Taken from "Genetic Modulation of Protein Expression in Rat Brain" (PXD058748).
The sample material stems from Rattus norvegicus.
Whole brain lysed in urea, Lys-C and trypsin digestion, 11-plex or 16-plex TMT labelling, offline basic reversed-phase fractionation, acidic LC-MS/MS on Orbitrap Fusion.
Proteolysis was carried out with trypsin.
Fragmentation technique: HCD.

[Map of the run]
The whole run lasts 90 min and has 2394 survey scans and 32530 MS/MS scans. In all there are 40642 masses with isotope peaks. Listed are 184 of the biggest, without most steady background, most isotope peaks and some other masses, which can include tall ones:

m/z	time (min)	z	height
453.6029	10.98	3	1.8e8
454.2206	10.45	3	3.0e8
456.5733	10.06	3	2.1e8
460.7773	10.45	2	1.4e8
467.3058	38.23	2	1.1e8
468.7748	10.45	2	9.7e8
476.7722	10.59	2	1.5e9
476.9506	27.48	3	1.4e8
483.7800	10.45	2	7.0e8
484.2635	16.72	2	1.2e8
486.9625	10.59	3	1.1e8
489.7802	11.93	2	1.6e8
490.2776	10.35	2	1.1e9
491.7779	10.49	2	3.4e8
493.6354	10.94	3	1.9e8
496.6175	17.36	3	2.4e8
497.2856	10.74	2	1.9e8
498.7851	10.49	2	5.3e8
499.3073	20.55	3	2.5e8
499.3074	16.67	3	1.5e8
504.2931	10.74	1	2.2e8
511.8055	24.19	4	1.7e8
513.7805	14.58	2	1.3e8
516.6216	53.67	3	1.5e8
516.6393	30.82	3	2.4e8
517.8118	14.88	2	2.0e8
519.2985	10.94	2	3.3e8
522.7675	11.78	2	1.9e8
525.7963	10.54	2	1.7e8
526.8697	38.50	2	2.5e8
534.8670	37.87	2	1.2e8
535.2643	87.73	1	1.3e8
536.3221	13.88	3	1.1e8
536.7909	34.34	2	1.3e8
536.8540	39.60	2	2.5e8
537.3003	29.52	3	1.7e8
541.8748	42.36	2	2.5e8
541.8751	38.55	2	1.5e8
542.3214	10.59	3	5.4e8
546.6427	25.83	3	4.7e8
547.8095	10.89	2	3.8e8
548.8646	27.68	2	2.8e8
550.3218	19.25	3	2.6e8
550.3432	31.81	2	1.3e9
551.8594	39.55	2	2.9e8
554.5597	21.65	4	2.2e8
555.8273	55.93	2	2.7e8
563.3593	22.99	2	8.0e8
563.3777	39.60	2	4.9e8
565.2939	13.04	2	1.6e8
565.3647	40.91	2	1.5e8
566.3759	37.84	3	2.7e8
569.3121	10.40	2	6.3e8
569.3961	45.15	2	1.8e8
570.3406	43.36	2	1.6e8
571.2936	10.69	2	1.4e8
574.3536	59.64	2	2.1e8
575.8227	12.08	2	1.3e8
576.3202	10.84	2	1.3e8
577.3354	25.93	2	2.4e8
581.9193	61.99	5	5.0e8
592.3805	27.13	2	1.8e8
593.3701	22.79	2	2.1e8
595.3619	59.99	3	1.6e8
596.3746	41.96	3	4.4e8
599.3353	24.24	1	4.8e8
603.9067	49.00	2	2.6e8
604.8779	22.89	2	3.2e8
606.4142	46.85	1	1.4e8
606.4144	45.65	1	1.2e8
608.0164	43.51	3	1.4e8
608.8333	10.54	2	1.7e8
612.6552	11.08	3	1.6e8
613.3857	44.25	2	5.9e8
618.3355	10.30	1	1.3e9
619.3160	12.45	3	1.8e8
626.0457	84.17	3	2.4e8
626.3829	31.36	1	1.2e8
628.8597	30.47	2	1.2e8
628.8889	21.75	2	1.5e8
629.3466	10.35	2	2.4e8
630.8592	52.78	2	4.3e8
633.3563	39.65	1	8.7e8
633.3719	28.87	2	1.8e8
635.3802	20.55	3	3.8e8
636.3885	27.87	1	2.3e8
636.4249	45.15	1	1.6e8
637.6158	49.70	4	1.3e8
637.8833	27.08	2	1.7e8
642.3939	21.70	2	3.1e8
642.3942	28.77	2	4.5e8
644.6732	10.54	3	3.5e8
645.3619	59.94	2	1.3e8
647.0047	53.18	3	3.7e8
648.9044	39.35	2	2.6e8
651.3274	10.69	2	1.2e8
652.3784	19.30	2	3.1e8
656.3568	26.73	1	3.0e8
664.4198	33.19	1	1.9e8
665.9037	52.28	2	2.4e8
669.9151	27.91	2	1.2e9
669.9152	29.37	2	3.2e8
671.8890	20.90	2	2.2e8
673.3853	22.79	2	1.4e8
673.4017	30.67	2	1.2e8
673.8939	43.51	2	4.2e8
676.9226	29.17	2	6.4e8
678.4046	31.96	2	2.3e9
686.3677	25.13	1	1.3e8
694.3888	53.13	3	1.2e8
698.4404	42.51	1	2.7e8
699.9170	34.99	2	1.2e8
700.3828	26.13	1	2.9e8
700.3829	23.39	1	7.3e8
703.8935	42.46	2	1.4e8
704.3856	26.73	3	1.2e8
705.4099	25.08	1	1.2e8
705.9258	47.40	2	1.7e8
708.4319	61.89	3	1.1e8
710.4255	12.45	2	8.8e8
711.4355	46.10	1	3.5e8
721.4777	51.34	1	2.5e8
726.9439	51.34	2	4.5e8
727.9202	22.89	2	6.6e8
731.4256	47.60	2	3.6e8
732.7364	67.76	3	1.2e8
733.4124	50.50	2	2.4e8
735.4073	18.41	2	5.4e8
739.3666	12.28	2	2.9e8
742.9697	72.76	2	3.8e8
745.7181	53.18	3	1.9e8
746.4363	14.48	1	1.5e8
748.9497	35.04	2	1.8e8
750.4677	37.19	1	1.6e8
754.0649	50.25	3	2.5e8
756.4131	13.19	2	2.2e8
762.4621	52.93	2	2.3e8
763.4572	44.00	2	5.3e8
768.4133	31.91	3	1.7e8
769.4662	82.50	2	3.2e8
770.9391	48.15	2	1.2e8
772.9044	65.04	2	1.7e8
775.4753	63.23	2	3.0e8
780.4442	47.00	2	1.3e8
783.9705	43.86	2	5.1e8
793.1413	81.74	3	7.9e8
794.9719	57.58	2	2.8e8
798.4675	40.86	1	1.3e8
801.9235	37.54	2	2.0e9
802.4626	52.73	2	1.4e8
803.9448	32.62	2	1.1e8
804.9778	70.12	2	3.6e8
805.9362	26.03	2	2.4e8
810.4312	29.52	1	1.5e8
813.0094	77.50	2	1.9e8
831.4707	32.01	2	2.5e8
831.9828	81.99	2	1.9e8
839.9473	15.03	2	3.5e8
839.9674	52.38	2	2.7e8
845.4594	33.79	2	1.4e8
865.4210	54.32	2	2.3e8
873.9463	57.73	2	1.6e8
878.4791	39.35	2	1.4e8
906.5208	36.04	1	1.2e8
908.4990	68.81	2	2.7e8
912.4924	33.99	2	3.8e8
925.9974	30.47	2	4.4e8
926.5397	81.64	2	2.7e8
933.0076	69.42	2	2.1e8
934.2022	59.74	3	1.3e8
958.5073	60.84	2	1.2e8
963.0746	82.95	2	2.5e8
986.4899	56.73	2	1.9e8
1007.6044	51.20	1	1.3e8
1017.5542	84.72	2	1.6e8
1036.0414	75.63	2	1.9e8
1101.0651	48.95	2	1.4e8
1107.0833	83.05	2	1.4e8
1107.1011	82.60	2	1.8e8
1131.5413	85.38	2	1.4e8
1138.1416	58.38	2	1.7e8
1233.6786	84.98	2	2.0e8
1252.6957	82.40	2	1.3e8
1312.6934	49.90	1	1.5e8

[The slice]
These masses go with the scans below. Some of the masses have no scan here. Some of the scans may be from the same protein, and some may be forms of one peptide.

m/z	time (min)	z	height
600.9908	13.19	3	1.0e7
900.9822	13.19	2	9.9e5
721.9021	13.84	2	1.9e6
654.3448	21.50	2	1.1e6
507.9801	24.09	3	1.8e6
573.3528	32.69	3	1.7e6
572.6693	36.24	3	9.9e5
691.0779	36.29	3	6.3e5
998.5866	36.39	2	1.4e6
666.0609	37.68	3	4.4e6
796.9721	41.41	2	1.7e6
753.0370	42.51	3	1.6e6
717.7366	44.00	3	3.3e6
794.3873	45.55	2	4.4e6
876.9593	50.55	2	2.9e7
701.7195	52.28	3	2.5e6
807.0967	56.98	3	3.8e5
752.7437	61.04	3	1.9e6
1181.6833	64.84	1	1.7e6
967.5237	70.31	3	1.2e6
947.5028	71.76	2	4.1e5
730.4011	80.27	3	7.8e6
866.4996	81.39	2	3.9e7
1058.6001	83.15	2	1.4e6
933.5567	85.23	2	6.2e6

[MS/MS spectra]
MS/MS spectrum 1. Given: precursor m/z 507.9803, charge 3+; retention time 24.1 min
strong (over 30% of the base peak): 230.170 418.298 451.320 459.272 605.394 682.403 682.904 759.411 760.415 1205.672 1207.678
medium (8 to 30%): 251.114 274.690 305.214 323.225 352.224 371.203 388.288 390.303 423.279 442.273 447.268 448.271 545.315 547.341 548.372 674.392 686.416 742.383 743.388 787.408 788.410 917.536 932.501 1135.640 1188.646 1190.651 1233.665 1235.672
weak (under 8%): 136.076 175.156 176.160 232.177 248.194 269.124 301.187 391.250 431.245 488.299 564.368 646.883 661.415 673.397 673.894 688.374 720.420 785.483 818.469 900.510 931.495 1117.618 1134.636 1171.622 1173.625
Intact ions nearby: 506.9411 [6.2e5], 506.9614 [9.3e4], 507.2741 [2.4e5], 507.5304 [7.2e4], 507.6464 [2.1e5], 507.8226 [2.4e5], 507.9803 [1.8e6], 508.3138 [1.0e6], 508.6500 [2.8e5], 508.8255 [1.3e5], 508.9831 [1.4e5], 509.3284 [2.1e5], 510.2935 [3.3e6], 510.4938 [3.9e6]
Peak annotations: 451.320 = y(1) +K(tmtpro), 548.372 = y(2) +P, 274.690 = y(2)^2+, 605.394 = y(3) +G, 720.420 = y(4) +D, 488.299 = y(6)^2+ +RV, 418.298 = b(1) +(tmtpro)-L, 547.341 = b(2) +E, 352.224 = b(3)^2+ +R, 917.536 = b(5) +VD, 459.272 = b(5)^2+, 686.416 = b(3)-NH3, 785.483 = b(4)-NH3, 900.510 = b(5)-NH3, 390.303 = a(1), 371.203 = internal RVD, 305.214 = intact tag
First choice: (tmtpro)-LERVDGPK(tmtpro), firm
Source protein: Ras-related GTP-binding protein A (Rraga, Q63486) (or a close relative)

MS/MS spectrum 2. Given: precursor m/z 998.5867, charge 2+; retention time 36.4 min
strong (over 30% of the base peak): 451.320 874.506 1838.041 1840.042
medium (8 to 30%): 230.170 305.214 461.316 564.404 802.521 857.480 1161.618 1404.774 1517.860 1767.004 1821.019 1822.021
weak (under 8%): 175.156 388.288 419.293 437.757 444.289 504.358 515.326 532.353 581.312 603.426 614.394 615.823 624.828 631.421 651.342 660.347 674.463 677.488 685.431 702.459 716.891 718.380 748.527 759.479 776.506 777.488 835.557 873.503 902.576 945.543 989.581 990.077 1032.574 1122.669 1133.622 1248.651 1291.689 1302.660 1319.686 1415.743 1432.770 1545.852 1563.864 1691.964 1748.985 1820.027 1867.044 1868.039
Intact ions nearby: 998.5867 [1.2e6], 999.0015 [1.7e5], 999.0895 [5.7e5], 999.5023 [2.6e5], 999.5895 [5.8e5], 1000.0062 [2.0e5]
Peak annotations: 451.320 = y(1) +K(tmtpro), 564.404 = y(2) +L, 677.488 = y(3) +L, 748.527 = y(4) +A, 835.557 = y(5) +S, 1122.669 = y(8) +ASE, 461.316 = b(1) +(tmtpro)-R, 532.353 = b(2) +A, 631.421 = b(3) +V, 702.459 = b(4) +A, 759.479 = b(5) +G, 874.506 = b(6) +D, 945.543 = b(7) +A, 1032.574 = b(8) +S, 1161.618 = b(9) +E, 581.312 = b(9)^2+, 1248.651 = b(10) +S, 624.828 = b(10)^2+, 1319.686 = b(11) +A, 660.347 = b(11)^2+, 1432.770 = b(12) +L, 716.891 = b(12)^2+, 1545.852 = b(13) +L, 1517.860 = y(13)-H2O, 515.326 = b(2)-NH3, 614.394 = b(3)-NH3, 685.431 = b(4)-NH3, 857.480 = b(6)-NH3, 615.823 = b(10)-H2O^2+, 1302.660 = b(11)-NH3, 651.342 = b(11)-H2O^2+, 1415.743 = b(12)-NH3, 504.358 = a(2), 603.426 = a(3), 674.463 = a(4), 1133.622 = a(9), 1291.689 = a(11), 1404.774 = a(12), 989.581 = prec-H2O^2+, 990.077 = prec-NH3^2+, 305.214 = intact tag
First choice: (tmtpro)-RAVAGDASESALLK(tmtpro), firm
Source protein: Sodium/potassium-transporting ATPase subunit alpha-1 (Atp1a1, P06685)

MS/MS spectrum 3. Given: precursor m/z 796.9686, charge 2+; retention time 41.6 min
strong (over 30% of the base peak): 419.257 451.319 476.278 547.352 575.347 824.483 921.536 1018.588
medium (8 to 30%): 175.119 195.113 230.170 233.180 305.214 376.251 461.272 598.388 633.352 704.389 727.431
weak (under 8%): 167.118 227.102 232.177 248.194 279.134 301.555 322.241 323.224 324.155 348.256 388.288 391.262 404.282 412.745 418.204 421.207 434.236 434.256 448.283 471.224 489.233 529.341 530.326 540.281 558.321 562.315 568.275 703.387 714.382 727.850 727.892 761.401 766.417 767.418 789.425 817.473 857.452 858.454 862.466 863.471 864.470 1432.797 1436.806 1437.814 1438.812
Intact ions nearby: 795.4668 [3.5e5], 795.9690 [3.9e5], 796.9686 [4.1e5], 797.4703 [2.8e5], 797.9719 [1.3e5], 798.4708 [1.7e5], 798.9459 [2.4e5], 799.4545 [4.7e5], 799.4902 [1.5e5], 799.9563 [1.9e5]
Peak annotations: 451.319 = y(1) +K(tmtpro), 598.388 = y(2) +F, 727.431 = y(3) +E, 824.483 = y(4) +P, 412.745 = y(4)^2+, 921.536 = y(5) +P, 461.272 = y(5)^2+, 1018.588 = y(6) +P, 419.257 = b(1) +(tmtpro)-N, 476.278 = b(2) +G, 575.347 = b(3) +V, 558.321 = b(3)-NH3, 391.262 = a(1), 448.283 = a(2), 547.352 = a(3), 167.118 = internal PP-CO, 195.113 = internal PP, 227.102 = internal PE, 324.155 = internal PPE, 421.207 = internal PPPE, 471.224 = internal PPEF, 568.275 = internal PPPEF, 305.214 = intact tag
First choice: (tmtpro)-NGVPPPEFK(tmtpro), firm
Source protein: Kinesin-like protein KIF21A (Kif21a, D3ZCG2)

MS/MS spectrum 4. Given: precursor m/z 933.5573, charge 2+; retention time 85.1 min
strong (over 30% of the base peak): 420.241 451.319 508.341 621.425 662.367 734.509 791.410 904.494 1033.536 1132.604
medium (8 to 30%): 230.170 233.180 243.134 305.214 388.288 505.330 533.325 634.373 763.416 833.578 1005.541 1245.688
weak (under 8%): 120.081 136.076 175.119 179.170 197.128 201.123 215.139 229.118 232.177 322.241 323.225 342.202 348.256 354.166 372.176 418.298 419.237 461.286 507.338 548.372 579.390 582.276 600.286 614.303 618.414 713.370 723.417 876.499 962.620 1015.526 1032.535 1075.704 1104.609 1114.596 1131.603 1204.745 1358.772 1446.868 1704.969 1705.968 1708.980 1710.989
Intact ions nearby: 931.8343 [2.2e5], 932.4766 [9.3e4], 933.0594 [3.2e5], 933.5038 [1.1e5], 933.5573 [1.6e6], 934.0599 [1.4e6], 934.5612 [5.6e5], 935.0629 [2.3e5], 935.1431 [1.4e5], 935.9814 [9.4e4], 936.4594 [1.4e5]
Peak annotations: 451.319 = y(1) +K(tmtpro), 508.341 = y(2) +G, 621.425 = y(3) +L, 734.509 = y(4) +I, 833.578 = y(5) +V, 962.620 = y(6) +E, 1075.704 = y(7) +L, 1204.745 = y(8) +E, 1446.868 = y(10) +LE, 420.241 = b(1) +(tmtpro)-D, 533.325 = b(2) +L, 662.367 = b(3) +E, 791.410 = b(4) +E, 904.494 = b(5) +L, 1033.536 = b(6) +E, 1132.604 = b(7) +V, 1245.688 = b(8) +I, 1358.772 = b(9) +L, 1015.526 = b(6)-H2O, 1114.596 = b(7)-H2O, 505.330 = a(2), 634.373 = a(3), 763.416 = a(4), 876.499 = a(5), 1005.541 = a(6), 1104.609 = a(7), 201.123 = internal EV-CO, 215.139 = internal LE-CO, 229.118 = internal EV, 243.134 = internal LE, 342.202 = internal LEV, 354.166 = internal LEE-H2O, 372.176 = internal LEE, 305.214 = intact tag
First choice: (tmtpro)-DLEELEVILGK(tmtpro), firm
Source protein: Regulator of microtubule dynamics protein 3 (Rmdn3, Q66H15)

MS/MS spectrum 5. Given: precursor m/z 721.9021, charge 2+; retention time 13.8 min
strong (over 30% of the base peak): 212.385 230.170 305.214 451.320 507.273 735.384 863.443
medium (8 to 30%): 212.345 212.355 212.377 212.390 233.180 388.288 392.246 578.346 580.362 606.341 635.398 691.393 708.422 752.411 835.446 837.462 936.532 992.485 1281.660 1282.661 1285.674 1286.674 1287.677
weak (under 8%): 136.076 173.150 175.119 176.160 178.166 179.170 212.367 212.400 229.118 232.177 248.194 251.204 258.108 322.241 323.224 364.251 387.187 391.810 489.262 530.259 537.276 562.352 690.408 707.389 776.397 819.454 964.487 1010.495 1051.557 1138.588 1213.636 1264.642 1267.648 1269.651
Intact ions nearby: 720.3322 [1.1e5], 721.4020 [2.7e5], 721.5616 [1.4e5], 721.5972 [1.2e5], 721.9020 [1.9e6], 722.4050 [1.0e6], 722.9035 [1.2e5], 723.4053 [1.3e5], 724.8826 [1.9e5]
Peak annotations: 451.320 = y(1) +K(tmtpro), 580.362 = y(2) +E, 708.422 = y(3) +Q, 837.462 = y(4) +E, 936.532 = y(5) +V, 1051.557 = y(6) +D, 392.246 = b(1) +(tmtpro)-S, 507.273 = b(2) +D, 606.341 = b(3) +V, 735.384 = b(4) +E, 863.443 = b(5) +Q, 992.485 = b(6) +E, 562.352 = y(2)-H2O, 690.408 = y(3)-H2O, 691.393 = y(3)-NH3, 819.454 = y(4)-H2O, 489.262 = b(2)-H2O, 364.251 = a(1), 578.346 = a(3), 707.389 = a(4), 835.446 = a(5), 964.487 = a(6), 229.118 = internal VE, 258.108 = internal EQ, 305.214 = intact tag
First choice: (tmtpro)-SDVEQEK(tmtpro), firm
Source protein: EH domain binding protein 1 (Ehbp1, A0A8I5ZKB4)

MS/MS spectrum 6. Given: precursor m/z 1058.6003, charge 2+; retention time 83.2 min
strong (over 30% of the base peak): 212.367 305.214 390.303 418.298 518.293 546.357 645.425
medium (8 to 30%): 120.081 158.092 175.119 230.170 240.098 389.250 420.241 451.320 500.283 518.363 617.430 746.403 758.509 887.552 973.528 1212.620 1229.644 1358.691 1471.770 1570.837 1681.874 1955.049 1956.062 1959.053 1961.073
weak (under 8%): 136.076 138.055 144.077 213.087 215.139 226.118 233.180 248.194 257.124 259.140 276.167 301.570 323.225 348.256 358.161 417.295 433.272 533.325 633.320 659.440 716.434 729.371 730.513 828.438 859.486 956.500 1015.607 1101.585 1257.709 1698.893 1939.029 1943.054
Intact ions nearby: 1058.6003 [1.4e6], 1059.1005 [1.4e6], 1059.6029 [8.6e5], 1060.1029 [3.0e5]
Peak annotations: 175.119 = y(1) +R, 276.167 = y(2) +T, 389.250 = y(3) +L, 518.293 = y(4) +E, 633.320 = y(5) +D, 746.403 = y(6) +I, 859.486 = y(7) +I, 973.528 = y(8) +N, 1101.585 = y(9) +Q, 1229.644 = y(10) +Q, 1358.691 = y(11) +E, 1471.770 = y(12) +I, 1570.837 = y(13) +V, 1698.893 = y(14) +Q, 418.298 = b(1) +(tmtpro)-L, 546.357 = b(2) +Q, 645.425 = b(3) +V, 758.509 = b(4) +I, 887.552 = b(5) +E, 1015.607 = b(6) +Q, 1257.709 = b(8) +QN, 158.092 = y(1)-NH3, 259.140 = y(2)-NH3, 500.283 = y(4)-H2O, 729.371 = y(6)-NH3, 956.500 = y(8)-NH3, 1212.620 = y(10)-NH3, 1681.874 = y(14)-NH3, 390.303 = a(1), 518.363 = a(2), 617.430 = a(3), 730.513 = a(4), 215.139 = internal LT, 257.124 = internal QQ, 358.161 = internal IDE, 305.214 = intact tag
First choice: (tmtpro)-LQVIEQQNIIDELTR, firm
Source protein: Janus kinase and microtubule interacting protein 2 (Jakmip2, A0A0G2JT21)

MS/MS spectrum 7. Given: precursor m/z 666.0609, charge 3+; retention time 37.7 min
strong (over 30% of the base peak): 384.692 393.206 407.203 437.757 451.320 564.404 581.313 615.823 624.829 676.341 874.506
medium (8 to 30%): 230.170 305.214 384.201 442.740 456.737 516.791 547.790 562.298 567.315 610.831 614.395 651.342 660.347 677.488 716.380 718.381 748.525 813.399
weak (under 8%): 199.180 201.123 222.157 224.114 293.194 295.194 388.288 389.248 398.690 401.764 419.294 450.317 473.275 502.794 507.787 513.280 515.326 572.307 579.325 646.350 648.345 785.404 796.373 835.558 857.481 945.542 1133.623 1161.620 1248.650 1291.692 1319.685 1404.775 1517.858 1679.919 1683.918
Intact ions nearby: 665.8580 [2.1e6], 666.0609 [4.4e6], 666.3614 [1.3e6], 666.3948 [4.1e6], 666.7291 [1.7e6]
Same neutral mass as scan 2, in a different charge state. Recurring here: scan 2's b(10)^2+, b(11), b(11)^2+, y(1), y(2), y(3), y(4) and y(5).
Peak annotations: 451.320 = y(1) +K(tmtpro), 564.404 = y(2) +L, 677.488 = y(3) +L, 748.525 = y(4) +A, 835.558 = y(5) +S, 874.506 = b(6), 437.757 = b(6)^2+, 945.542 = b(7) +A, 473.275 = b(7)^2+, 516.791 = b(8)^2+ +S, 1161.620 = b(9) +E, 581.313 = b(9)^2+, 1248.650 = b(10) +S, 624.829 = b(10)^2+, 1319.685 = b(11) +A, 660.347 = b(11)^2+, 1517.858 = y(13)-H2O, 515.326 = b(2)-NH3, 614.395 = b(3)-NH3, 857.481 = b(6)-NH3, 507.787 = b(8)-H2O^2+, 572.307 = b(9)-H2O^2+, 615.823 = b(10)-H2O^2+, 651.342 = b(11)-H2O^2+, 1133.623 = a(9), 1291.692 = a(11), 305.214 = intact tag
First choice: (tmtpro)-RAVAGDASESALLK(tmtpro), firm
Source protein: Sodium/potassium-transporting ATPase subunit alpha-1 (Atp1a1, P06685)

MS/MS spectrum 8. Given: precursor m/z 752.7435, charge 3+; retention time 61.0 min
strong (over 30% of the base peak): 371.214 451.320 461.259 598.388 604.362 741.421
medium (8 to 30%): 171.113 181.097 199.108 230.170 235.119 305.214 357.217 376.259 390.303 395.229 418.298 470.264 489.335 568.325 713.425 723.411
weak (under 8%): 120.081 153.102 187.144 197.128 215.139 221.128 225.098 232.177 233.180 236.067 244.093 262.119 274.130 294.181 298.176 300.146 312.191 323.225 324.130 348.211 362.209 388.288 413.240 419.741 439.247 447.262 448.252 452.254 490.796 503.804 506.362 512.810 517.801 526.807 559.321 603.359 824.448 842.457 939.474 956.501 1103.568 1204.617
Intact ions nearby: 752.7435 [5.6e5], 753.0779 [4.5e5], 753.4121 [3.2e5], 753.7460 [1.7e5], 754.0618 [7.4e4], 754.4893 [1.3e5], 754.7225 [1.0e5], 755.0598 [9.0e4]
Peak annotations: 451.320 = y(1) +K(tmtpro), 598.388 = y(2) +F, 842.457 = y(4) +ED, 956.501 = y(5) +N, 1103.568 = y(6) +F, 1204.617 = y(7) +T, 418.298 = b(1) +(tmtpro)-I, 489.335 = b(2) +A, 604.362 = b(3) +D, 741.421 = b(4) +H, 371.214 = b(4)^2+, 419.741 = b(5)^2+ +P, 470.264 = b(6)^2+ +T, 526.807 = b(7)^2+ +L, 824.448 = y(4)-H2O, 939.474 = y(5)-NH3, 723.411 = b(4)-H2O, 362.209 = b(4)-H2O^2+, 461.259 = b(6)-H2O^2+, 517.801 = b(7)-H2O^2+, 568.325 = b(8)-H2O^2+, 390.303 = a(1), 713.425 = a(4), 171.113 = internal PT-CO, 181.097 = internal PT-H2O, 187.144 = internal TL-CO, 197.128 = internal TL-H2O, 199.108 = internal PT, 215.139 = internal TL, 235.119 = internal HP, 244.093 = internal NE, 262.119 = internal FN, 294.181 = internal PTL-H2O, 312.191 = internal PTL, 324.130 = internal ADH, 413.240 = internal PTLT, 120.081 = immonium F, 305.214 = intact tag
First choice: (tmtpro)-IADHPTLTFNEDFK(tmtpro), firm
Source protein: Sorting nexin 7 (Snx7, F7EXP7)

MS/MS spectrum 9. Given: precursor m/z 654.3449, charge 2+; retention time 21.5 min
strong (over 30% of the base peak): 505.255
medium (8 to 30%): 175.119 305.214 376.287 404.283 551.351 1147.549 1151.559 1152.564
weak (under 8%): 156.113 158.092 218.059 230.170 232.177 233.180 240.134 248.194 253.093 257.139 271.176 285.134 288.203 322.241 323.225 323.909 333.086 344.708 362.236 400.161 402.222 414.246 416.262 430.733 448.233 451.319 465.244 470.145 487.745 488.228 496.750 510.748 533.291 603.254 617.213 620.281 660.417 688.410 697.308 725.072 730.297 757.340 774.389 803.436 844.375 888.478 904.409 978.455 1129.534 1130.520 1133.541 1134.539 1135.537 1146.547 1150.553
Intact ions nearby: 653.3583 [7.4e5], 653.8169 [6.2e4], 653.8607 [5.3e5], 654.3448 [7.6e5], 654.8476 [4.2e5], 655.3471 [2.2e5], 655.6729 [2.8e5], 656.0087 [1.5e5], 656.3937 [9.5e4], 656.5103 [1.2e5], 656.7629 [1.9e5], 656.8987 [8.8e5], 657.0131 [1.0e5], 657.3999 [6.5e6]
Peak annotations: 175.119 = y(1) +R, 288.203 = y(2) +L, 448.233 = y(3) +C(cam), 505.255 = y(4) +G, 620.281 = y(5) +D, 757.340 = y(6) +H, 904.409 = y(7) +F, 404.283 = b(1) +(tmtpro)-V, 551.351 = b(2) +F, 688.410 = b(3) +H, 803.436 = b(4) +D, 402.222 = b(4)^2+, 430.733 = b(5)^2+ +G, 510.748 = b(6)^2+ +C(cam), 158.092 = y(1)-NH3, 271.176 = y(2)-NH3, 488.228 = y(4)-NH3, 603.254 = y(5)-NH3, 376.287 = a(1), 660.417 = a(3), 218.059 = internal GC(cam), 253.093 = internal HD, 257.139 = internal FH-CO, 285.134 = internal FH, 333.086 = internal DGC(cam), 400.161 = internal FHD, 470.145 = internal HDGC(cam), 305.214 = intact tag
First choice: (tmtpro)-VFHDGC(cam)LR, firm
Source protein: PHD finger protein 24 (Phf24, A0A8I6GMB9)

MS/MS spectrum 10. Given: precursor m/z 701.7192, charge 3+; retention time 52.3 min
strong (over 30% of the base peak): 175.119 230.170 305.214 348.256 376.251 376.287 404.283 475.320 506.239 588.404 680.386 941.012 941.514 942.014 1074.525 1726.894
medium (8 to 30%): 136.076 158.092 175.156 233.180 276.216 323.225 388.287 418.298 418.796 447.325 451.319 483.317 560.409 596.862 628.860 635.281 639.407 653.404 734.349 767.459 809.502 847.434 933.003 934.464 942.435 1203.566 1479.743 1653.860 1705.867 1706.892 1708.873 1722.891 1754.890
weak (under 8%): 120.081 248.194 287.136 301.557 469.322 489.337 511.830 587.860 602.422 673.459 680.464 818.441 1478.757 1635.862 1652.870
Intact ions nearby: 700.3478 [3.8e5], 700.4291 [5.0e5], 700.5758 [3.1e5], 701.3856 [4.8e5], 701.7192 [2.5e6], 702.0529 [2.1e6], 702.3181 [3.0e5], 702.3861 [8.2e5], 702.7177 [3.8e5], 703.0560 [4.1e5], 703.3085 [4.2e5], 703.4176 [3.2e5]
Peak annotations: 175.119 = y(1) +R, 506.239 = y(4) +AME, 635.281 = y(5) +E, 734.349 = y(6) +V, 847.434 = y(7) +I, 934.464 = y(8) +S, 404.283 = b(1) +(tmtpro)-V, 418.796 = b(2)^2+ +K(tmtpro), 483.317 = b(3)^2+ +E, 511.830 = b(4)^2+ +G, 628.860 = b(6)^2+ +M(ox)S, 158.092 = y(1)-NH3, 287.136 = y(2)-NH3, 1074.525 = y(10)-CH4SO, 1203.566 = y(11)-CH4SO, 1635.862 = y(12)-CH4SO, 376.287 = a(1), 680.386 = prec-CH4SO^3+, 305.214 = intact tag
First choice: (tmtpro)-VK(tmtpro)EGM(ox)SIVEAMER, firm
Source protein: Peptidyl-prolyl cis-trans isomerase A (Ppia, P10111)

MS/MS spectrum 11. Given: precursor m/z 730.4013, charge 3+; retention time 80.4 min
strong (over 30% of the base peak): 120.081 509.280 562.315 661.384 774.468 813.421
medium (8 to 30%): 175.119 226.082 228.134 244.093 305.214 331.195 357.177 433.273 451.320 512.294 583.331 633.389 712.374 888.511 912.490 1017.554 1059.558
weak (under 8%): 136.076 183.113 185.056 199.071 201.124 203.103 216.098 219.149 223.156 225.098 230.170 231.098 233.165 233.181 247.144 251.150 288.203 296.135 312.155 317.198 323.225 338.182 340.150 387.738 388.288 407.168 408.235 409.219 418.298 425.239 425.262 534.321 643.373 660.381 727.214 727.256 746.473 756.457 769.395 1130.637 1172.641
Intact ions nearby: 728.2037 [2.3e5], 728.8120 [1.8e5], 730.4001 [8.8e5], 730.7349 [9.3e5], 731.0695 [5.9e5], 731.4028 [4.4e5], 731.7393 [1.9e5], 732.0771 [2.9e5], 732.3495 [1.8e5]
Peak annotations: 175.119 = y(1) +R, 288.203 = y(2) +L, 425.262 = y(3) +H, 512.294 = y(4) +S, 583.331 = y(5) +A, 712.374 = y(6) +E, 813.421 = y(7) +T, 912.490 = y(8) +V, 1059.558 = y(9) +F, 1172.641 = y(10) +L, 433.273 = b(1) +(tmtpro)-Q, 562.315 = b(2) +E, 661.384 = b(3) +V, 774.468 = b(4) +I, 888.511 = b(5) +N, 1017.554 = b(6) +E, 1130.637 = b(7) +L, 408.235 = y(3)-NH3, 643.373 = b(3)-H2O, 756.457 = b(4)-H2O, 534.321 = a(2), 633.389 = a(3), 746.473 = a(4), 183.113 = internal VT-H2O, 201.124 = internal VT, 203.103 = internal TE-CO, 216.098 = internal NE-CO, 219.149 = internal FV-CO, 223.156 = internal HL-CO, 225.098 = internal SH, 226.082 = internal NE-H2O, 228.134 = internal IN, 231.098 = internal TE, 244.093 = internal NE, 247.144 = internal FV, 251.150 = internal HL, 296.135 = internal ASH, 338.182 = internal SHL, 357.177 = internal INE, 409.219 = internal ASHL, 120.081 = immonium F, 305.214 = intact tag
First choice: (tmtpro)-QEVINELFVTEASHLR, firm
Source protein: Rho guanine nucleotide exchange factor 11 (Arhgef11, Q9ES67)

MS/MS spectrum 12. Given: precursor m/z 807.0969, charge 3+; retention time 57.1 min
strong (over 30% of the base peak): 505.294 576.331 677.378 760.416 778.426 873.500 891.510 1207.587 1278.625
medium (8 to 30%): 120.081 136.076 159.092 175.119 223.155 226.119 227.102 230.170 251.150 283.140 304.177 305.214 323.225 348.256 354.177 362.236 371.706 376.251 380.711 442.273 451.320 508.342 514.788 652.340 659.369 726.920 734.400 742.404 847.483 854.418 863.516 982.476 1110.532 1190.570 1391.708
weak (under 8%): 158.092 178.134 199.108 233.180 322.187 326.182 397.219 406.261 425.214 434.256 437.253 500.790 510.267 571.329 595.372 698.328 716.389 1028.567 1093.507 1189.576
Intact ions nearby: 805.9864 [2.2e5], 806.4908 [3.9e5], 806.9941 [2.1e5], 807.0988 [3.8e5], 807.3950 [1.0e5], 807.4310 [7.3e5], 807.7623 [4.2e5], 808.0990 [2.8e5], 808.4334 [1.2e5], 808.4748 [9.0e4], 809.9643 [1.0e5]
Peak annotations: 175.119 = y(1) +R, 322.187 = y(2) +F, 510.267 = y(4) +ST, 652.340 = y(6) +AA, 854.418 = y(8) +AM, 982.476 = y(10) +GA, 1110.532 = y(11) +Q, 1207.587 = y(12) +P, 1278.625 = y(13) +A, 1391.708 = y(14) +I, 376.251 = b(1) +(tmtpro)-A, 505.294 = b(2) +E, 576.331 = b(3) +A, 677.378 = b(4) +T, 778.426 = b(5) +T, 891.510 = b(6) +L, 1028.567 = b(7) +H, 514.788 = b(7)^2+, 571.329 = b(8)^2+ +I, 158.092 = y(1)-NH3, 304.177 = y(2)-H2O, 1093.507 = y(11)-NH3, 1189.576 = y(12)-H2O, 1190.570 = y(12)-NH3, 659.369 = b(4)-H2O, 760.416 = b(5)-H2O, 873.500 = b(6)-H2O, 348.256 = a(1), 863.516 = a(6), 223.155 = internal LH-CO, 226.119 = internal PQ, 251.150 = internal LH, 283.140 = internal PQG, 354.177 = internal APQG, 425.214 = internal PQGAA, 120.081 = immonium F, 305.214 = intact tag
First choice: (tmtpro)-AEATTLHIAPQGAAMAASTFR, firm
Source protein: Complement C8 gamma chain (C8g, A0A8I5ZP72)

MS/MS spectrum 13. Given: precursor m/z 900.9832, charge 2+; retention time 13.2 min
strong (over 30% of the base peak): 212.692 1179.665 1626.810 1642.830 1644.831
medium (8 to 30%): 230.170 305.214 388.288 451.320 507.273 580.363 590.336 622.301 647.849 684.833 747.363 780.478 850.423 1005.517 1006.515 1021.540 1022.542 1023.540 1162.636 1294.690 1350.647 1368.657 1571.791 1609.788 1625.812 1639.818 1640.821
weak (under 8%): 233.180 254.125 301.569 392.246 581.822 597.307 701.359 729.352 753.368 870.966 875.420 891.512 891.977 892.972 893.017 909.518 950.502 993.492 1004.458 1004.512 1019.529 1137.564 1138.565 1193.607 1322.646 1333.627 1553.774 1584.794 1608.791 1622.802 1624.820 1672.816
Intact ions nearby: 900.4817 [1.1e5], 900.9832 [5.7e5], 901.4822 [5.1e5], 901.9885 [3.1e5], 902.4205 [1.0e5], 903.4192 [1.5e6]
Peak annotations: 451.320 = y(1) +K(tmtpro), 580.363 = y(2) +E, 780.478 = y(4) +SL, 909.518 = y(5) +E, 1179.665 = y(7) +NR, 590.336 = y(7)^2+, 1294.690 = y(8) +D, 647.849 = y(8)^2+, 392.246 = b(1) +(tmtpro)-S, 507.273 = b(2) +D, 622.301 = b(3) +D, 1350.647 = b(9), 891.512 = y(5)-H2O, 1162.636 = y(7)-NH3, 581.822 = y(7)-NH3^2+, 875.420 = b(5)-NH3, 1004.458 = b(6)-NH3, 1333.627 = b(9)-NH3, 1322.646 = a(9), 891.977 = prec-H2O^2+, 305.214 = intact tag
First choice: (tmtpro)-SDDNRESLEK(tmtpro), firm
Source protein: UMP-CMP kinase (Cmpk1, Q4KM73)

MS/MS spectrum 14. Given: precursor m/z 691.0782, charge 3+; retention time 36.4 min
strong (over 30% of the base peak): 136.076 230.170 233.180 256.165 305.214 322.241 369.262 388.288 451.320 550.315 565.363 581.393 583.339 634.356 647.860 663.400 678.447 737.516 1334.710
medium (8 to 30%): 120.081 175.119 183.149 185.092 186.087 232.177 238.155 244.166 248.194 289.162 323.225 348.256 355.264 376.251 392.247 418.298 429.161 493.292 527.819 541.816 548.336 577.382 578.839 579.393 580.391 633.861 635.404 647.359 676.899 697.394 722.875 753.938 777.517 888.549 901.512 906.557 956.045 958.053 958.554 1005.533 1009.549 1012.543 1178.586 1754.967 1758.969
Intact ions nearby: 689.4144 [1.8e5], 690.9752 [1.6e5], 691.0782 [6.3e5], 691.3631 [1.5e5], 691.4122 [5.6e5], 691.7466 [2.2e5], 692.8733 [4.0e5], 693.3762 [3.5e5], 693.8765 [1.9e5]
Peak annotations: 451.320 = y(1) +K(tmtpro), 565.363 = y(2) +N, 678.447 = y(3) +L, 777.517 = y(4) +V, 906.557 = y(5) +E, 1334.710 = y(9), 737.516 = b(1) +(tmtpro)-K(tmtpro), 369.262 = b(1)^2+, 583.339 = b(5)^2+, 647.860 = b(6)^2+ +E, 697.394 = b(7)^2+ +V, 753.938 = b(8)^2+ +L, 548.336 = y(2)-NH3, 888.549 = y(5)-H2O, 429.161 = internal PSED, 305.214 = intact tag
First choice: (tmtpro)-K(tmtpro)PSEDEVLNK(tmtpro), firm
Source protein: EH domain binding protein 1 (Ehbp1, A0A8I5ZKB4)

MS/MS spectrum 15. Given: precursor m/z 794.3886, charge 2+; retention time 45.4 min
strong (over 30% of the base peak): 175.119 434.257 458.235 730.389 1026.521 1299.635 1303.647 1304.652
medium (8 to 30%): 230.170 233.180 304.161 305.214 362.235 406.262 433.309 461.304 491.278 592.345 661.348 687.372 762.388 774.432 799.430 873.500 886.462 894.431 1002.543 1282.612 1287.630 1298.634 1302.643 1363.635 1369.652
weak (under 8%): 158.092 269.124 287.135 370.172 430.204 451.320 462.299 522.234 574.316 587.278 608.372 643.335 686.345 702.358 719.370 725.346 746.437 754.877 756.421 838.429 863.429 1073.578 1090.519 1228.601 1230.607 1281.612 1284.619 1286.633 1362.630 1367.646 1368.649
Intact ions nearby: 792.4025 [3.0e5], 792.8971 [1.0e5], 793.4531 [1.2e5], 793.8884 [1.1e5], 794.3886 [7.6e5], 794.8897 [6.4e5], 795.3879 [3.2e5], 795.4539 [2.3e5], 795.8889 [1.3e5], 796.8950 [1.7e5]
Peak annotations: 175.119 = y(1) +R, 304.161 = y(2) +E, 522.234 = y(4) +AM(ox), 863.429 = y(7) +IVE, 434.257 = b(1) +(tmtpro)-E, 491.278 = b(2) +G, 725.346 = b(4) +M(ox)S, 838.429 = b(5) +I, 1284.619 = b(9), 158.092 = y(1)-NH3, 287.135 = y(2)-NH3, 458.235 = y(4)-CH4SO, 587.278 = y(5)-CH4SO, 686.345 = y(6)-CH4SO, 799.430 = y(7)-CH4SO, 886.462 = y(8)-CH4SO, 1090.519 = y(10)-CH4SO, 574.316 = b(3)-CH4SO, 661.348 = b(4)-CH4SO, 774.432 = b(5)-CH4SO, 873.500 = b(6)-CH4SO, 1002.543 = b(7)-CH4SO, 1073.578 = b(8)-CH4SO, 406.262 = a(1), 762.388 = prec-CH4SO^2+, 305.214 = intact tag
First choice: (tmtpro)-EGM(ox)SIVEAM(ox)ER, firm
Source protein: Peptidyl-prolyl cis-trans isomerase A (Ppia, P10111)

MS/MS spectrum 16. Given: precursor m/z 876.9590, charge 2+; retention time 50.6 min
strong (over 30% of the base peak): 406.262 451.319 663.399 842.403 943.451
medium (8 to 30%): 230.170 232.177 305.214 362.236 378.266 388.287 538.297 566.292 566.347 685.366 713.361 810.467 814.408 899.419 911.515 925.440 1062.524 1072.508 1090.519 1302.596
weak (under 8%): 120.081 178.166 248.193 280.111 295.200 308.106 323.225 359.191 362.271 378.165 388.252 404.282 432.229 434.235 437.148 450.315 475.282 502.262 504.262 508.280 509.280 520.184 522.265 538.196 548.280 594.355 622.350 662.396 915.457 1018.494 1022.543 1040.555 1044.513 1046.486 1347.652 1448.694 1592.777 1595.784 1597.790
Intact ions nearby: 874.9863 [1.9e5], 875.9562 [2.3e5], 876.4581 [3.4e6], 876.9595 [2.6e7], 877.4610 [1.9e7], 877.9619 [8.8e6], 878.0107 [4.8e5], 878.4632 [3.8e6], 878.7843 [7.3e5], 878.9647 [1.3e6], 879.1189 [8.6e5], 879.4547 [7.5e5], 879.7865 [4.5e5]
Peak annotations: 451.319 = y(1) +K(tmtpro), 566.347 = y(2) +D, 663.399 = y(3) +P, 810.467 = y(4) +F, 911.515 = y(5) +T, 1040.555 = y(6) +E, 1347.652 = y(8) +C(cam)F, 406.262 = b(1) +(tmtpro)-T, 566.292 = b(2) +C(cam), 713.361 = b(3) +F, 842.403 = b(4) +E, 943.451 = b(5) +T, 1090.519 = b(6) +F, 1302.596 = b(8) +PD, 1022.543 = y(6)-H2O, 548.280 = b(2)-H2O, 925.440 = b(5)-H2O, 1072.508 = b(6)-H2O, 378.266 = a(1), 538.297 = a(2), 685.366 = a(3), 814.408 = a(4), 915.457 = a(5), 1062.524 = a(6), 280.111 = internal C(cam)F-CO, 308.106 = internal C(cam)F, 378.165 = internal FET, 437.148 = internal C(cam)FE, 538.196 = internal C(cam)FET, 120.081 = immonium F, 305.214 = intact tag
First choice: (tmtpro)-TC(cam)FETFPDK(tmtpro), firm
Source protein: Glycogen phosphorylase, brain form (Pygb, P53534)

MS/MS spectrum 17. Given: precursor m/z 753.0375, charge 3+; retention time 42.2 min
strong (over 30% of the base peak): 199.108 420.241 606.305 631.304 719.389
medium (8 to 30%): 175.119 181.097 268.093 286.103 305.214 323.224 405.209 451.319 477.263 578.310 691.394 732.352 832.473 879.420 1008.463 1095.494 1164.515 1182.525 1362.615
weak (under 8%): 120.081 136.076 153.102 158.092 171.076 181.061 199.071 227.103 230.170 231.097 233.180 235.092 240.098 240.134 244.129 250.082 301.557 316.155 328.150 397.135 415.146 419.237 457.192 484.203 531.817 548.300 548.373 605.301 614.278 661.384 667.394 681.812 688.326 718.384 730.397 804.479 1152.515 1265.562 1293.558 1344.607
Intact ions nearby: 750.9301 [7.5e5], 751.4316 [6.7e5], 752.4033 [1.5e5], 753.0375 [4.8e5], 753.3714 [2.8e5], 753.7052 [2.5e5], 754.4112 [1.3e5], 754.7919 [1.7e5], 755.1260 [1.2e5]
Peak annotations: 175.119 = y(1) +R, 405.209 = y(3) +TE, 631.304 = y(5) +PE, 316.155 = y(5)^2+, 732.352 = y(6) +T, 879.420 = y(7) +F, 1008.463 = y(8) +E, 1095.494 = y(9) +S, 1182.525 = y(10) +S, 158.092 = y(1)-NH3, 614.278 = y(5)-NH3, 1164.515 = y(10)-H2O, 1265.562 = y(11)-CH4SO, 1362.615 = y(12)-CH4SO, 328.150 = internal TPE, 457.192 = internal PETE, 120.081 = immonium F, 305.214 = intact tag
First choice: (tmtpro)-NGEIIPM(ox)SSEFTPETER, firm
Source protein: Protein phosphatase 1H (Ppm1h, Q5M821)

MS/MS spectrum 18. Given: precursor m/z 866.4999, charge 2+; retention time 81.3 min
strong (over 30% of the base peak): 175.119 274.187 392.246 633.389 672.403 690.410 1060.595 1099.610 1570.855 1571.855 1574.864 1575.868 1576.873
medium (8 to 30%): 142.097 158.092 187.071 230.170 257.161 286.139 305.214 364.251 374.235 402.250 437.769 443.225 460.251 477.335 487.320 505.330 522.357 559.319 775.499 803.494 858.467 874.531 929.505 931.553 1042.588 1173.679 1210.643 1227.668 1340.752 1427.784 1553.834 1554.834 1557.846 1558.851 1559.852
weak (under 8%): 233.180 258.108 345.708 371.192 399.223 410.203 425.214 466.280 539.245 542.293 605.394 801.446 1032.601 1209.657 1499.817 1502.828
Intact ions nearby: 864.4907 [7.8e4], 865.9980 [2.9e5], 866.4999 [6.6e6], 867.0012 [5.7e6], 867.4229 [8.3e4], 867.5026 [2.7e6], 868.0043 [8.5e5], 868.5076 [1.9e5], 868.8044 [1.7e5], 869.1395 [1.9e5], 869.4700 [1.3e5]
Peak annotations: 175.119 = y(1) +R, 274.187 = y(2) +V, 460.251 = y(4) +GE, 559.319 = y(5) +V, 672.403 = y(6) +I, 801.446 = y(7) +E, 858.467 = y(8) +G, 929.505 = y(9) +A, 1042.588 = y(10) +L, 1099.610 = y(11) +G, 1227.668 = y(12) +Q, 1340.752 = y(13) +L, 392.246 = b(1) +(tmtpro)-S, 505.330 = b(2) +L, 633.389 = b(3) +Q, 690.410 = b(4) +G, 803.494 = b(5) +L, 874.531 = b(6) +A, 931.553 = b(7) +G, 1060.595 = b(8) +E, 1173.679 = b(9) +I, 158.092 = y(1)-NH3, 257.161 = y(2)-NH3, 443.225 = y(4)-NH3, 542.293 = y(5)-NH3, 1209.657 = y(12)-H2O, 1210.643 = y(12)-NH3, 487.320 = b(2)-H2O, 364.251 = a(1), 477.335 = a(2), 605.394 = a(3), 775.499 = a(5), 1032.601 = a(8), 187.071 = internal GE, 258.108 = internal AGE, 286.139 = internal VGE, 371.192 = internal LAGE, 399.223 = internal GEIV, 305.214 = intact tag
First choice: (tmtpro)-SLQGLAGEIVGEVR, firm
Source protein: Regulator of microtubule dynamics protein 3 (Rmdn3, Q66H15)

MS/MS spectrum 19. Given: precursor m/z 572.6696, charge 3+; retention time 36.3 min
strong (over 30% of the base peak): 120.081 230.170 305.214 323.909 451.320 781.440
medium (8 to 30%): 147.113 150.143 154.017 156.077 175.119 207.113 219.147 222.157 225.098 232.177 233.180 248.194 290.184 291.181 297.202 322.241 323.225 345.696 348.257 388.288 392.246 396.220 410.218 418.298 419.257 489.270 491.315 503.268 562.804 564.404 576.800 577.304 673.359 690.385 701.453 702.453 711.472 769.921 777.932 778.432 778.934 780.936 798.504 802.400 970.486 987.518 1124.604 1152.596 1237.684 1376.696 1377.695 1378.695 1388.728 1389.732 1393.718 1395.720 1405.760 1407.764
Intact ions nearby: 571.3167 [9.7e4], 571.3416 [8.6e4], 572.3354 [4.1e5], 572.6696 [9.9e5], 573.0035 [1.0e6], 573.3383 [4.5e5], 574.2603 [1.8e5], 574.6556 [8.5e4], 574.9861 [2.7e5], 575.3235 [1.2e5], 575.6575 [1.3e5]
Peak annotations: 451.320 = y(1) +K(tmtpro), 564.404 = y(2) +I, 711.472 = y(3) +F, 798.504 = y(4) +S, 419.257 = b(1) +(tmtpro)-N, 690.385 = b(3) +RD, 345.696 = b(3)^2+, 410.218 = b(4)^2+ +E, 503.268 = b(6)^2+ +VS, 1152.596 = b(7) +F, 576.800 = b(7)^2+, 673.359 = b(3)-NH3, 802.400 = b(4)-NH3, 987.518 = b(6)-H2O, 1124.604 = a(7), 120.081 = immonium F, 305.214 = intact tag
First choice: (tmtpro)-NRDEVSFIK(tmtpro), firm
Source protein: Small nuclear ribonucleoprotein U11/U12 subunit 25 (Snrnp25, D3ZE11)

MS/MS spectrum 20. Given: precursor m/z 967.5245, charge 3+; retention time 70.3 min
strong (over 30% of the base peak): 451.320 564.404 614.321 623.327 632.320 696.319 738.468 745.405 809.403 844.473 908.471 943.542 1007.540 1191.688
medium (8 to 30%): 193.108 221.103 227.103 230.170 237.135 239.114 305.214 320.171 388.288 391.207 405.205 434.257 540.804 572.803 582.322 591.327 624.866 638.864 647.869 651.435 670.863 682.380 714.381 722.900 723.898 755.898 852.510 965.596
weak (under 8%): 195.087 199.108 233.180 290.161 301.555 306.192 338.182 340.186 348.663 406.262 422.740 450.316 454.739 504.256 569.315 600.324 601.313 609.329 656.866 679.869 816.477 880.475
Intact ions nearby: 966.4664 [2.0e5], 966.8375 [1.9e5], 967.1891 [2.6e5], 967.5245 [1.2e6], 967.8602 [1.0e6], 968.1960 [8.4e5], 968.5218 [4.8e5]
Peak annotations: 451.320 = y(1) +K(tmtpro), 564.404 = y(2) +I, 651.435 = y(3) +S, 738.468 = y(4) +S, 852.510 = y(5) +N, 965.596 = y(6) +L, 1191.688 = y(8) +PE, 434.257 = b(1) +(tmtpro)-E, 696.319 = b(3) +M(ox)D, 809.403 = b(4) +I, 908.471 = b(5) +V, 1007.540 = b(6) +V, 572.803 = b(7)^2+ +H, 623.327 = b(8)^2+ +T, 679.869 = b(9)^2+ +L, 632.320 = b(3)-CH4SO, 745.405 = b(4)-CH4SO, 844.473 = b(5)-CH4SO, 943.542 = b(6)-CH4SO, 614.321 = b(8)-H2O^2+, 670.863 = b(9)-H2O^2+, 714.381 = b(10)-H2O^2+, 406.262 = a(1), 880.475 = a(5), 199.108 = internal PE-CO, 221.103 = internal HT-H2O, 227.103 = internal PE, 237.135 = internal VH, 239.114 = internal HT, 320.171 = internal VHT-H2O, 338.182 = internal VHT, 340.186 = internal PEL, 305.214 = intact tag
First choice: (tmtpro)-EM(ox)DIVVHTLSTYPELNSSIK(tmtpro), firm
Source protein: Similar to Vacuolar protein sorting 26 homolog (VPS26 protein homolog), isoform CRA_a (Vps26b, M0R4K2)

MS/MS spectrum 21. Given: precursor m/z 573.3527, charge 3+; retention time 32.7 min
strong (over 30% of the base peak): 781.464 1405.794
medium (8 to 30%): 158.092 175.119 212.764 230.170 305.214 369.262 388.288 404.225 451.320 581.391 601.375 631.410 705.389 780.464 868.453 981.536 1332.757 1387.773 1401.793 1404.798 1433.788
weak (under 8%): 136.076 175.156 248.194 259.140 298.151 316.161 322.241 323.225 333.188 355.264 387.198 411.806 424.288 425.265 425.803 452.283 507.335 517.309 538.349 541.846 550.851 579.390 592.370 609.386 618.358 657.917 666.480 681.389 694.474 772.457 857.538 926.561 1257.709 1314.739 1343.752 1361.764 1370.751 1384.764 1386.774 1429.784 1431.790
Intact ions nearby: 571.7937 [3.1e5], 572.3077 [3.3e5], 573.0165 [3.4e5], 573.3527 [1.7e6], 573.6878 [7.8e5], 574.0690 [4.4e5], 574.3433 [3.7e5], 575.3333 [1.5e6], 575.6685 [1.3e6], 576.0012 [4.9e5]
Peak annotations: 175.119 = y(1) +R, 333.188 = y(3) +GT, 404.225 = y(4) +A, 517.309 = y(5) +L, 618.358 = y(6) +T, 705.389 = y(7) +S, 868.453 = y(8) +Y, 981.536 = y(9) +I, 369.262 = b(1)^2+ +(tmtpro)-K(tmtpro), 425.803 = b(2)^2+ +I, 507.335 = b(3)^2+ +Y, 550.851 = b(4)^2+ +S, 601.375 = b(5)^2+ +T, 657.917 = b(6)^2+ +L, 158.092 = y(1)-NH3, 259.140 = y(2)-NH3, 316.161 = y(3)-NH3, 387.198 = y(4)-NH3, 541.846 = b(4)-H2O^2+, 592.370 = b(5)-H2O^2+, 136.076 = immonium Y, 305.214 = intact tag
First choice: (tmtpro)-K(tmtpro)IYSTLAGTR, firm
Source protein: Electrogenic aspartate/glutamate antiporter SLC25A12, mitochondrial (Slc25a12, F1LX07)

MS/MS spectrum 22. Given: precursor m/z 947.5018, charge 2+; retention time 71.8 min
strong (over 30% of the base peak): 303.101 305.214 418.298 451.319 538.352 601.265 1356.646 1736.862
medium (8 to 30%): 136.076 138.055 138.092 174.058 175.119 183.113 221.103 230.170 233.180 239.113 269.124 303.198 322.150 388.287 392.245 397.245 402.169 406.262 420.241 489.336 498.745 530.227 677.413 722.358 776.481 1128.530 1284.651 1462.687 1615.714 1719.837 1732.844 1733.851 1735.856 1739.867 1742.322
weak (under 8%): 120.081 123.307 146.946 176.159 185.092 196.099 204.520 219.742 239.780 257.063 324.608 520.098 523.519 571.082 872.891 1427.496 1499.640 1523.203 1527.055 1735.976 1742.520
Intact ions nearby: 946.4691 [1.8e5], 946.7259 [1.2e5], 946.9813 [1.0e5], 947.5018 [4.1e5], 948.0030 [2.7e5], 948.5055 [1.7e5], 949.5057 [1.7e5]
Peak annotations: 451.319 = y(1) +K(tmtpro), 538.352 = y(2) +S, 174.058 = b(1) +(ac)-M, 303.101 = b(2) +E, 402.169 = b(3) +V, 530.227 = b(4) +Q, 601.265 = b(5) +A, 1128.530 = b(9), 1356.646 = b(11) +LD, 305.214 = intact tag
First choice: (ac)-MEVQALREELDSK(tmtpro), firm
Source protein: Vacuolar ATPase assembly protein VMA22 (Ccdc115, F7FFC1)

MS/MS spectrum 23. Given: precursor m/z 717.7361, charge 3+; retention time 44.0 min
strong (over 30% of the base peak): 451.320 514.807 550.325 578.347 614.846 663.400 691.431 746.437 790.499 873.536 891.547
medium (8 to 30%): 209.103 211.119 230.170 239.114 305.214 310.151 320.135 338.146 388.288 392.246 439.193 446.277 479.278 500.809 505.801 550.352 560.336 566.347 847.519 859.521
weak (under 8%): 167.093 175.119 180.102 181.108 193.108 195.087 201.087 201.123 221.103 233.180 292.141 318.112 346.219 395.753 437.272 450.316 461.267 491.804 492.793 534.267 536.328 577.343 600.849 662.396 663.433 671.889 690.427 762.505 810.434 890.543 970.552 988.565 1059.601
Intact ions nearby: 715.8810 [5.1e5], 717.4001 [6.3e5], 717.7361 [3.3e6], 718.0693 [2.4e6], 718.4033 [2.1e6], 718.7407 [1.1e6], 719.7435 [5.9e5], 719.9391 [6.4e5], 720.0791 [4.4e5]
Peak annotations: 451.320 = y(1) +K(tmtpro), 566.347 = y(2) +D, 663.400 = y(3) +P, 810.434 = y(4) +M(ox), 392.246 = b(1) +(tmtpro)-S, 479.278 = b(2) +S, 578.347 = b(3) +V, 691.431 = b(4) +L, 790.499 = b(5) +V, 891.547 = b(6) +T, 514.807 = b(7)^2+ +H, 550.325 = b(8)^2+ +A, 614.846 = b(9)^2+ +E, 746.437 = y(4)-CH4SO, 859.521 = y(5)-CH4SO, 988.565 = y(6)-CH4SO, 1059.601 = y(7)-CH4SO, 461.267 = b(2)-H2O, 560.336 = b(3)-H2O, 873.536 = b(6)-H2O, 505.801 = b(7)-H2O^2+, 550.352 = a(3), 663.433 = a(4), 762.505 = a(5), 181.108 = internal HA-CO, 201.087 = internal AE, 201.123 = internal VT, 209.103 = internal HA, 211.119 = internal TH-CO, 221.103 = internal TH-H2O, 239.114 = internal TH, 292.141 = internal THA-H2O, 310.151 = internal THA, 320.135 = internal HAE-H2O, 338.146 = internal HAE, 439.193 = internal THAE, 305.214 = intact tag
First choice: (tmtpro)-SSVLVTHAELM(ox)PDK(tmtpro), firm
Source protein: Dmx-like 2 (Dmxl2, F1M3W5)

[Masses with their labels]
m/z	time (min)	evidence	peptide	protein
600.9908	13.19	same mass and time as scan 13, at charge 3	(tmtpro)-SDDNRESLEK(tmtpro)	Cmpk1
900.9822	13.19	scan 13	(tmtpro)-SDDNRESLEK(tmtpro)	Cmpk1
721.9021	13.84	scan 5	(tmtpro)-SDVEQEK(tmtpro)	Ehbp1
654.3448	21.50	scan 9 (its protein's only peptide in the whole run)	(tmtpro)-VFHDGC(cam)LR	Phf24 (rests on one peptide)
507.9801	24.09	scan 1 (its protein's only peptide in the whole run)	(tmtpro)-LERVDGPK(tmtpro)	Rraga (or a close relative) (rests on one peptide)
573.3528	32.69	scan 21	(tmtpro)-K(tmtpro)IYSTLAGTR	Slc25a12
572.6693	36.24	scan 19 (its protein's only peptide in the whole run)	(tmtpro)-NRDEVSFIK(tmtpro)	Snrnp25 (rests on one peptide)
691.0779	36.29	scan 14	(tmtpro)-K(tmtpro)PSEDEVLNK(tmtpro)	Ehbp1
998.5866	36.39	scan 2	(tmtpro)-RAVAGDASESALLK(tmtpro)	Atp1a1
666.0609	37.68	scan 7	(tmtpro)-RAVAGDASESALLK(tmtpro)	Atp1a1
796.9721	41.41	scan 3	(tmtpro)-NGVPPPEFK(tmtpro)	Kif21a
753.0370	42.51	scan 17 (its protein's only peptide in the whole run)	(tmtpro)-NGEIIPM(ox)SSEFTPETER	Ppm1h (rests on one peptide)
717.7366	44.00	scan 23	(tmtpro)-SSVLVTHAELM(ox)PDK(tmtpro)	Dmxl2
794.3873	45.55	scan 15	(tmtpro)-EGM(ox)SIVEAM(ox)ER	Ppia
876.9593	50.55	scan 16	(tmtpro)-TC(cam)FETFPDK(tmtpro)	Pygb
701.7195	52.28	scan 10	(tmtpro)-VK(tmtpro)EGM(ox)SIVEAMER	Ppia
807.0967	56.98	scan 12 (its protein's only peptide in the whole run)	(tmtpro)-AEATTLHIAPQGAAMAASTFR	C8g (rests on one peptide)
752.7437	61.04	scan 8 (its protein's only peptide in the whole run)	(tmtpro)-IADHPTLTFNEDFK(tmtpro)	Snx7 (rests on one peptide)
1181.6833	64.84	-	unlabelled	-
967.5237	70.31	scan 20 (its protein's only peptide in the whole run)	(tmtpro)-EM(ox)DIVVHTLSTYPELNSSIK(tmtpro)	Vps26b (rests on one peptide)
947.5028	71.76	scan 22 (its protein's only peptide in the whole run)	(ac)-MEVQALREELDSK(tmtpro)	Ccdc115 (rests on one peptide)
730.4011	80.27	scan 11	(tmtpro)-QEVINELFVTEASHLR	Arhgef11
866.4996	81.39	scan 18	(tmtpro)-SLQGLAGEIVGEVR	Rmdn3
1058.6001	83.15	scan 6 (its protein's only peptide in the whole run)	(tmtpro)-LQVIEQQNIIDELTR	Jakmip2 (rests on one peptide)
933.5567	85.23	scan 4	(tmtpro)-DLEELEVILGK(tmtpro)	Rmdn3

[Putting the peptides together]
- Scans 4 and 18: 2 peptides of Regulator of microtubule dynamics protein 3 (Rmdn3, Q66H15). These scans cover residues 114-127 and 461-471 of its 471 residues.
- Scans 5 and 14: 2 peptides of EH domain binding protein 1 (Ehbp1, A0A8I5ZKB4). These scans cover residues 669-675 and 995-1004 of its 1170 residues.
- Scans 10 and 15: 2 peptides of Peptidyl-prolyl cis-trans isomerase A (Ppia, P10111). These scans cover residues 132-144 of its 164 residues.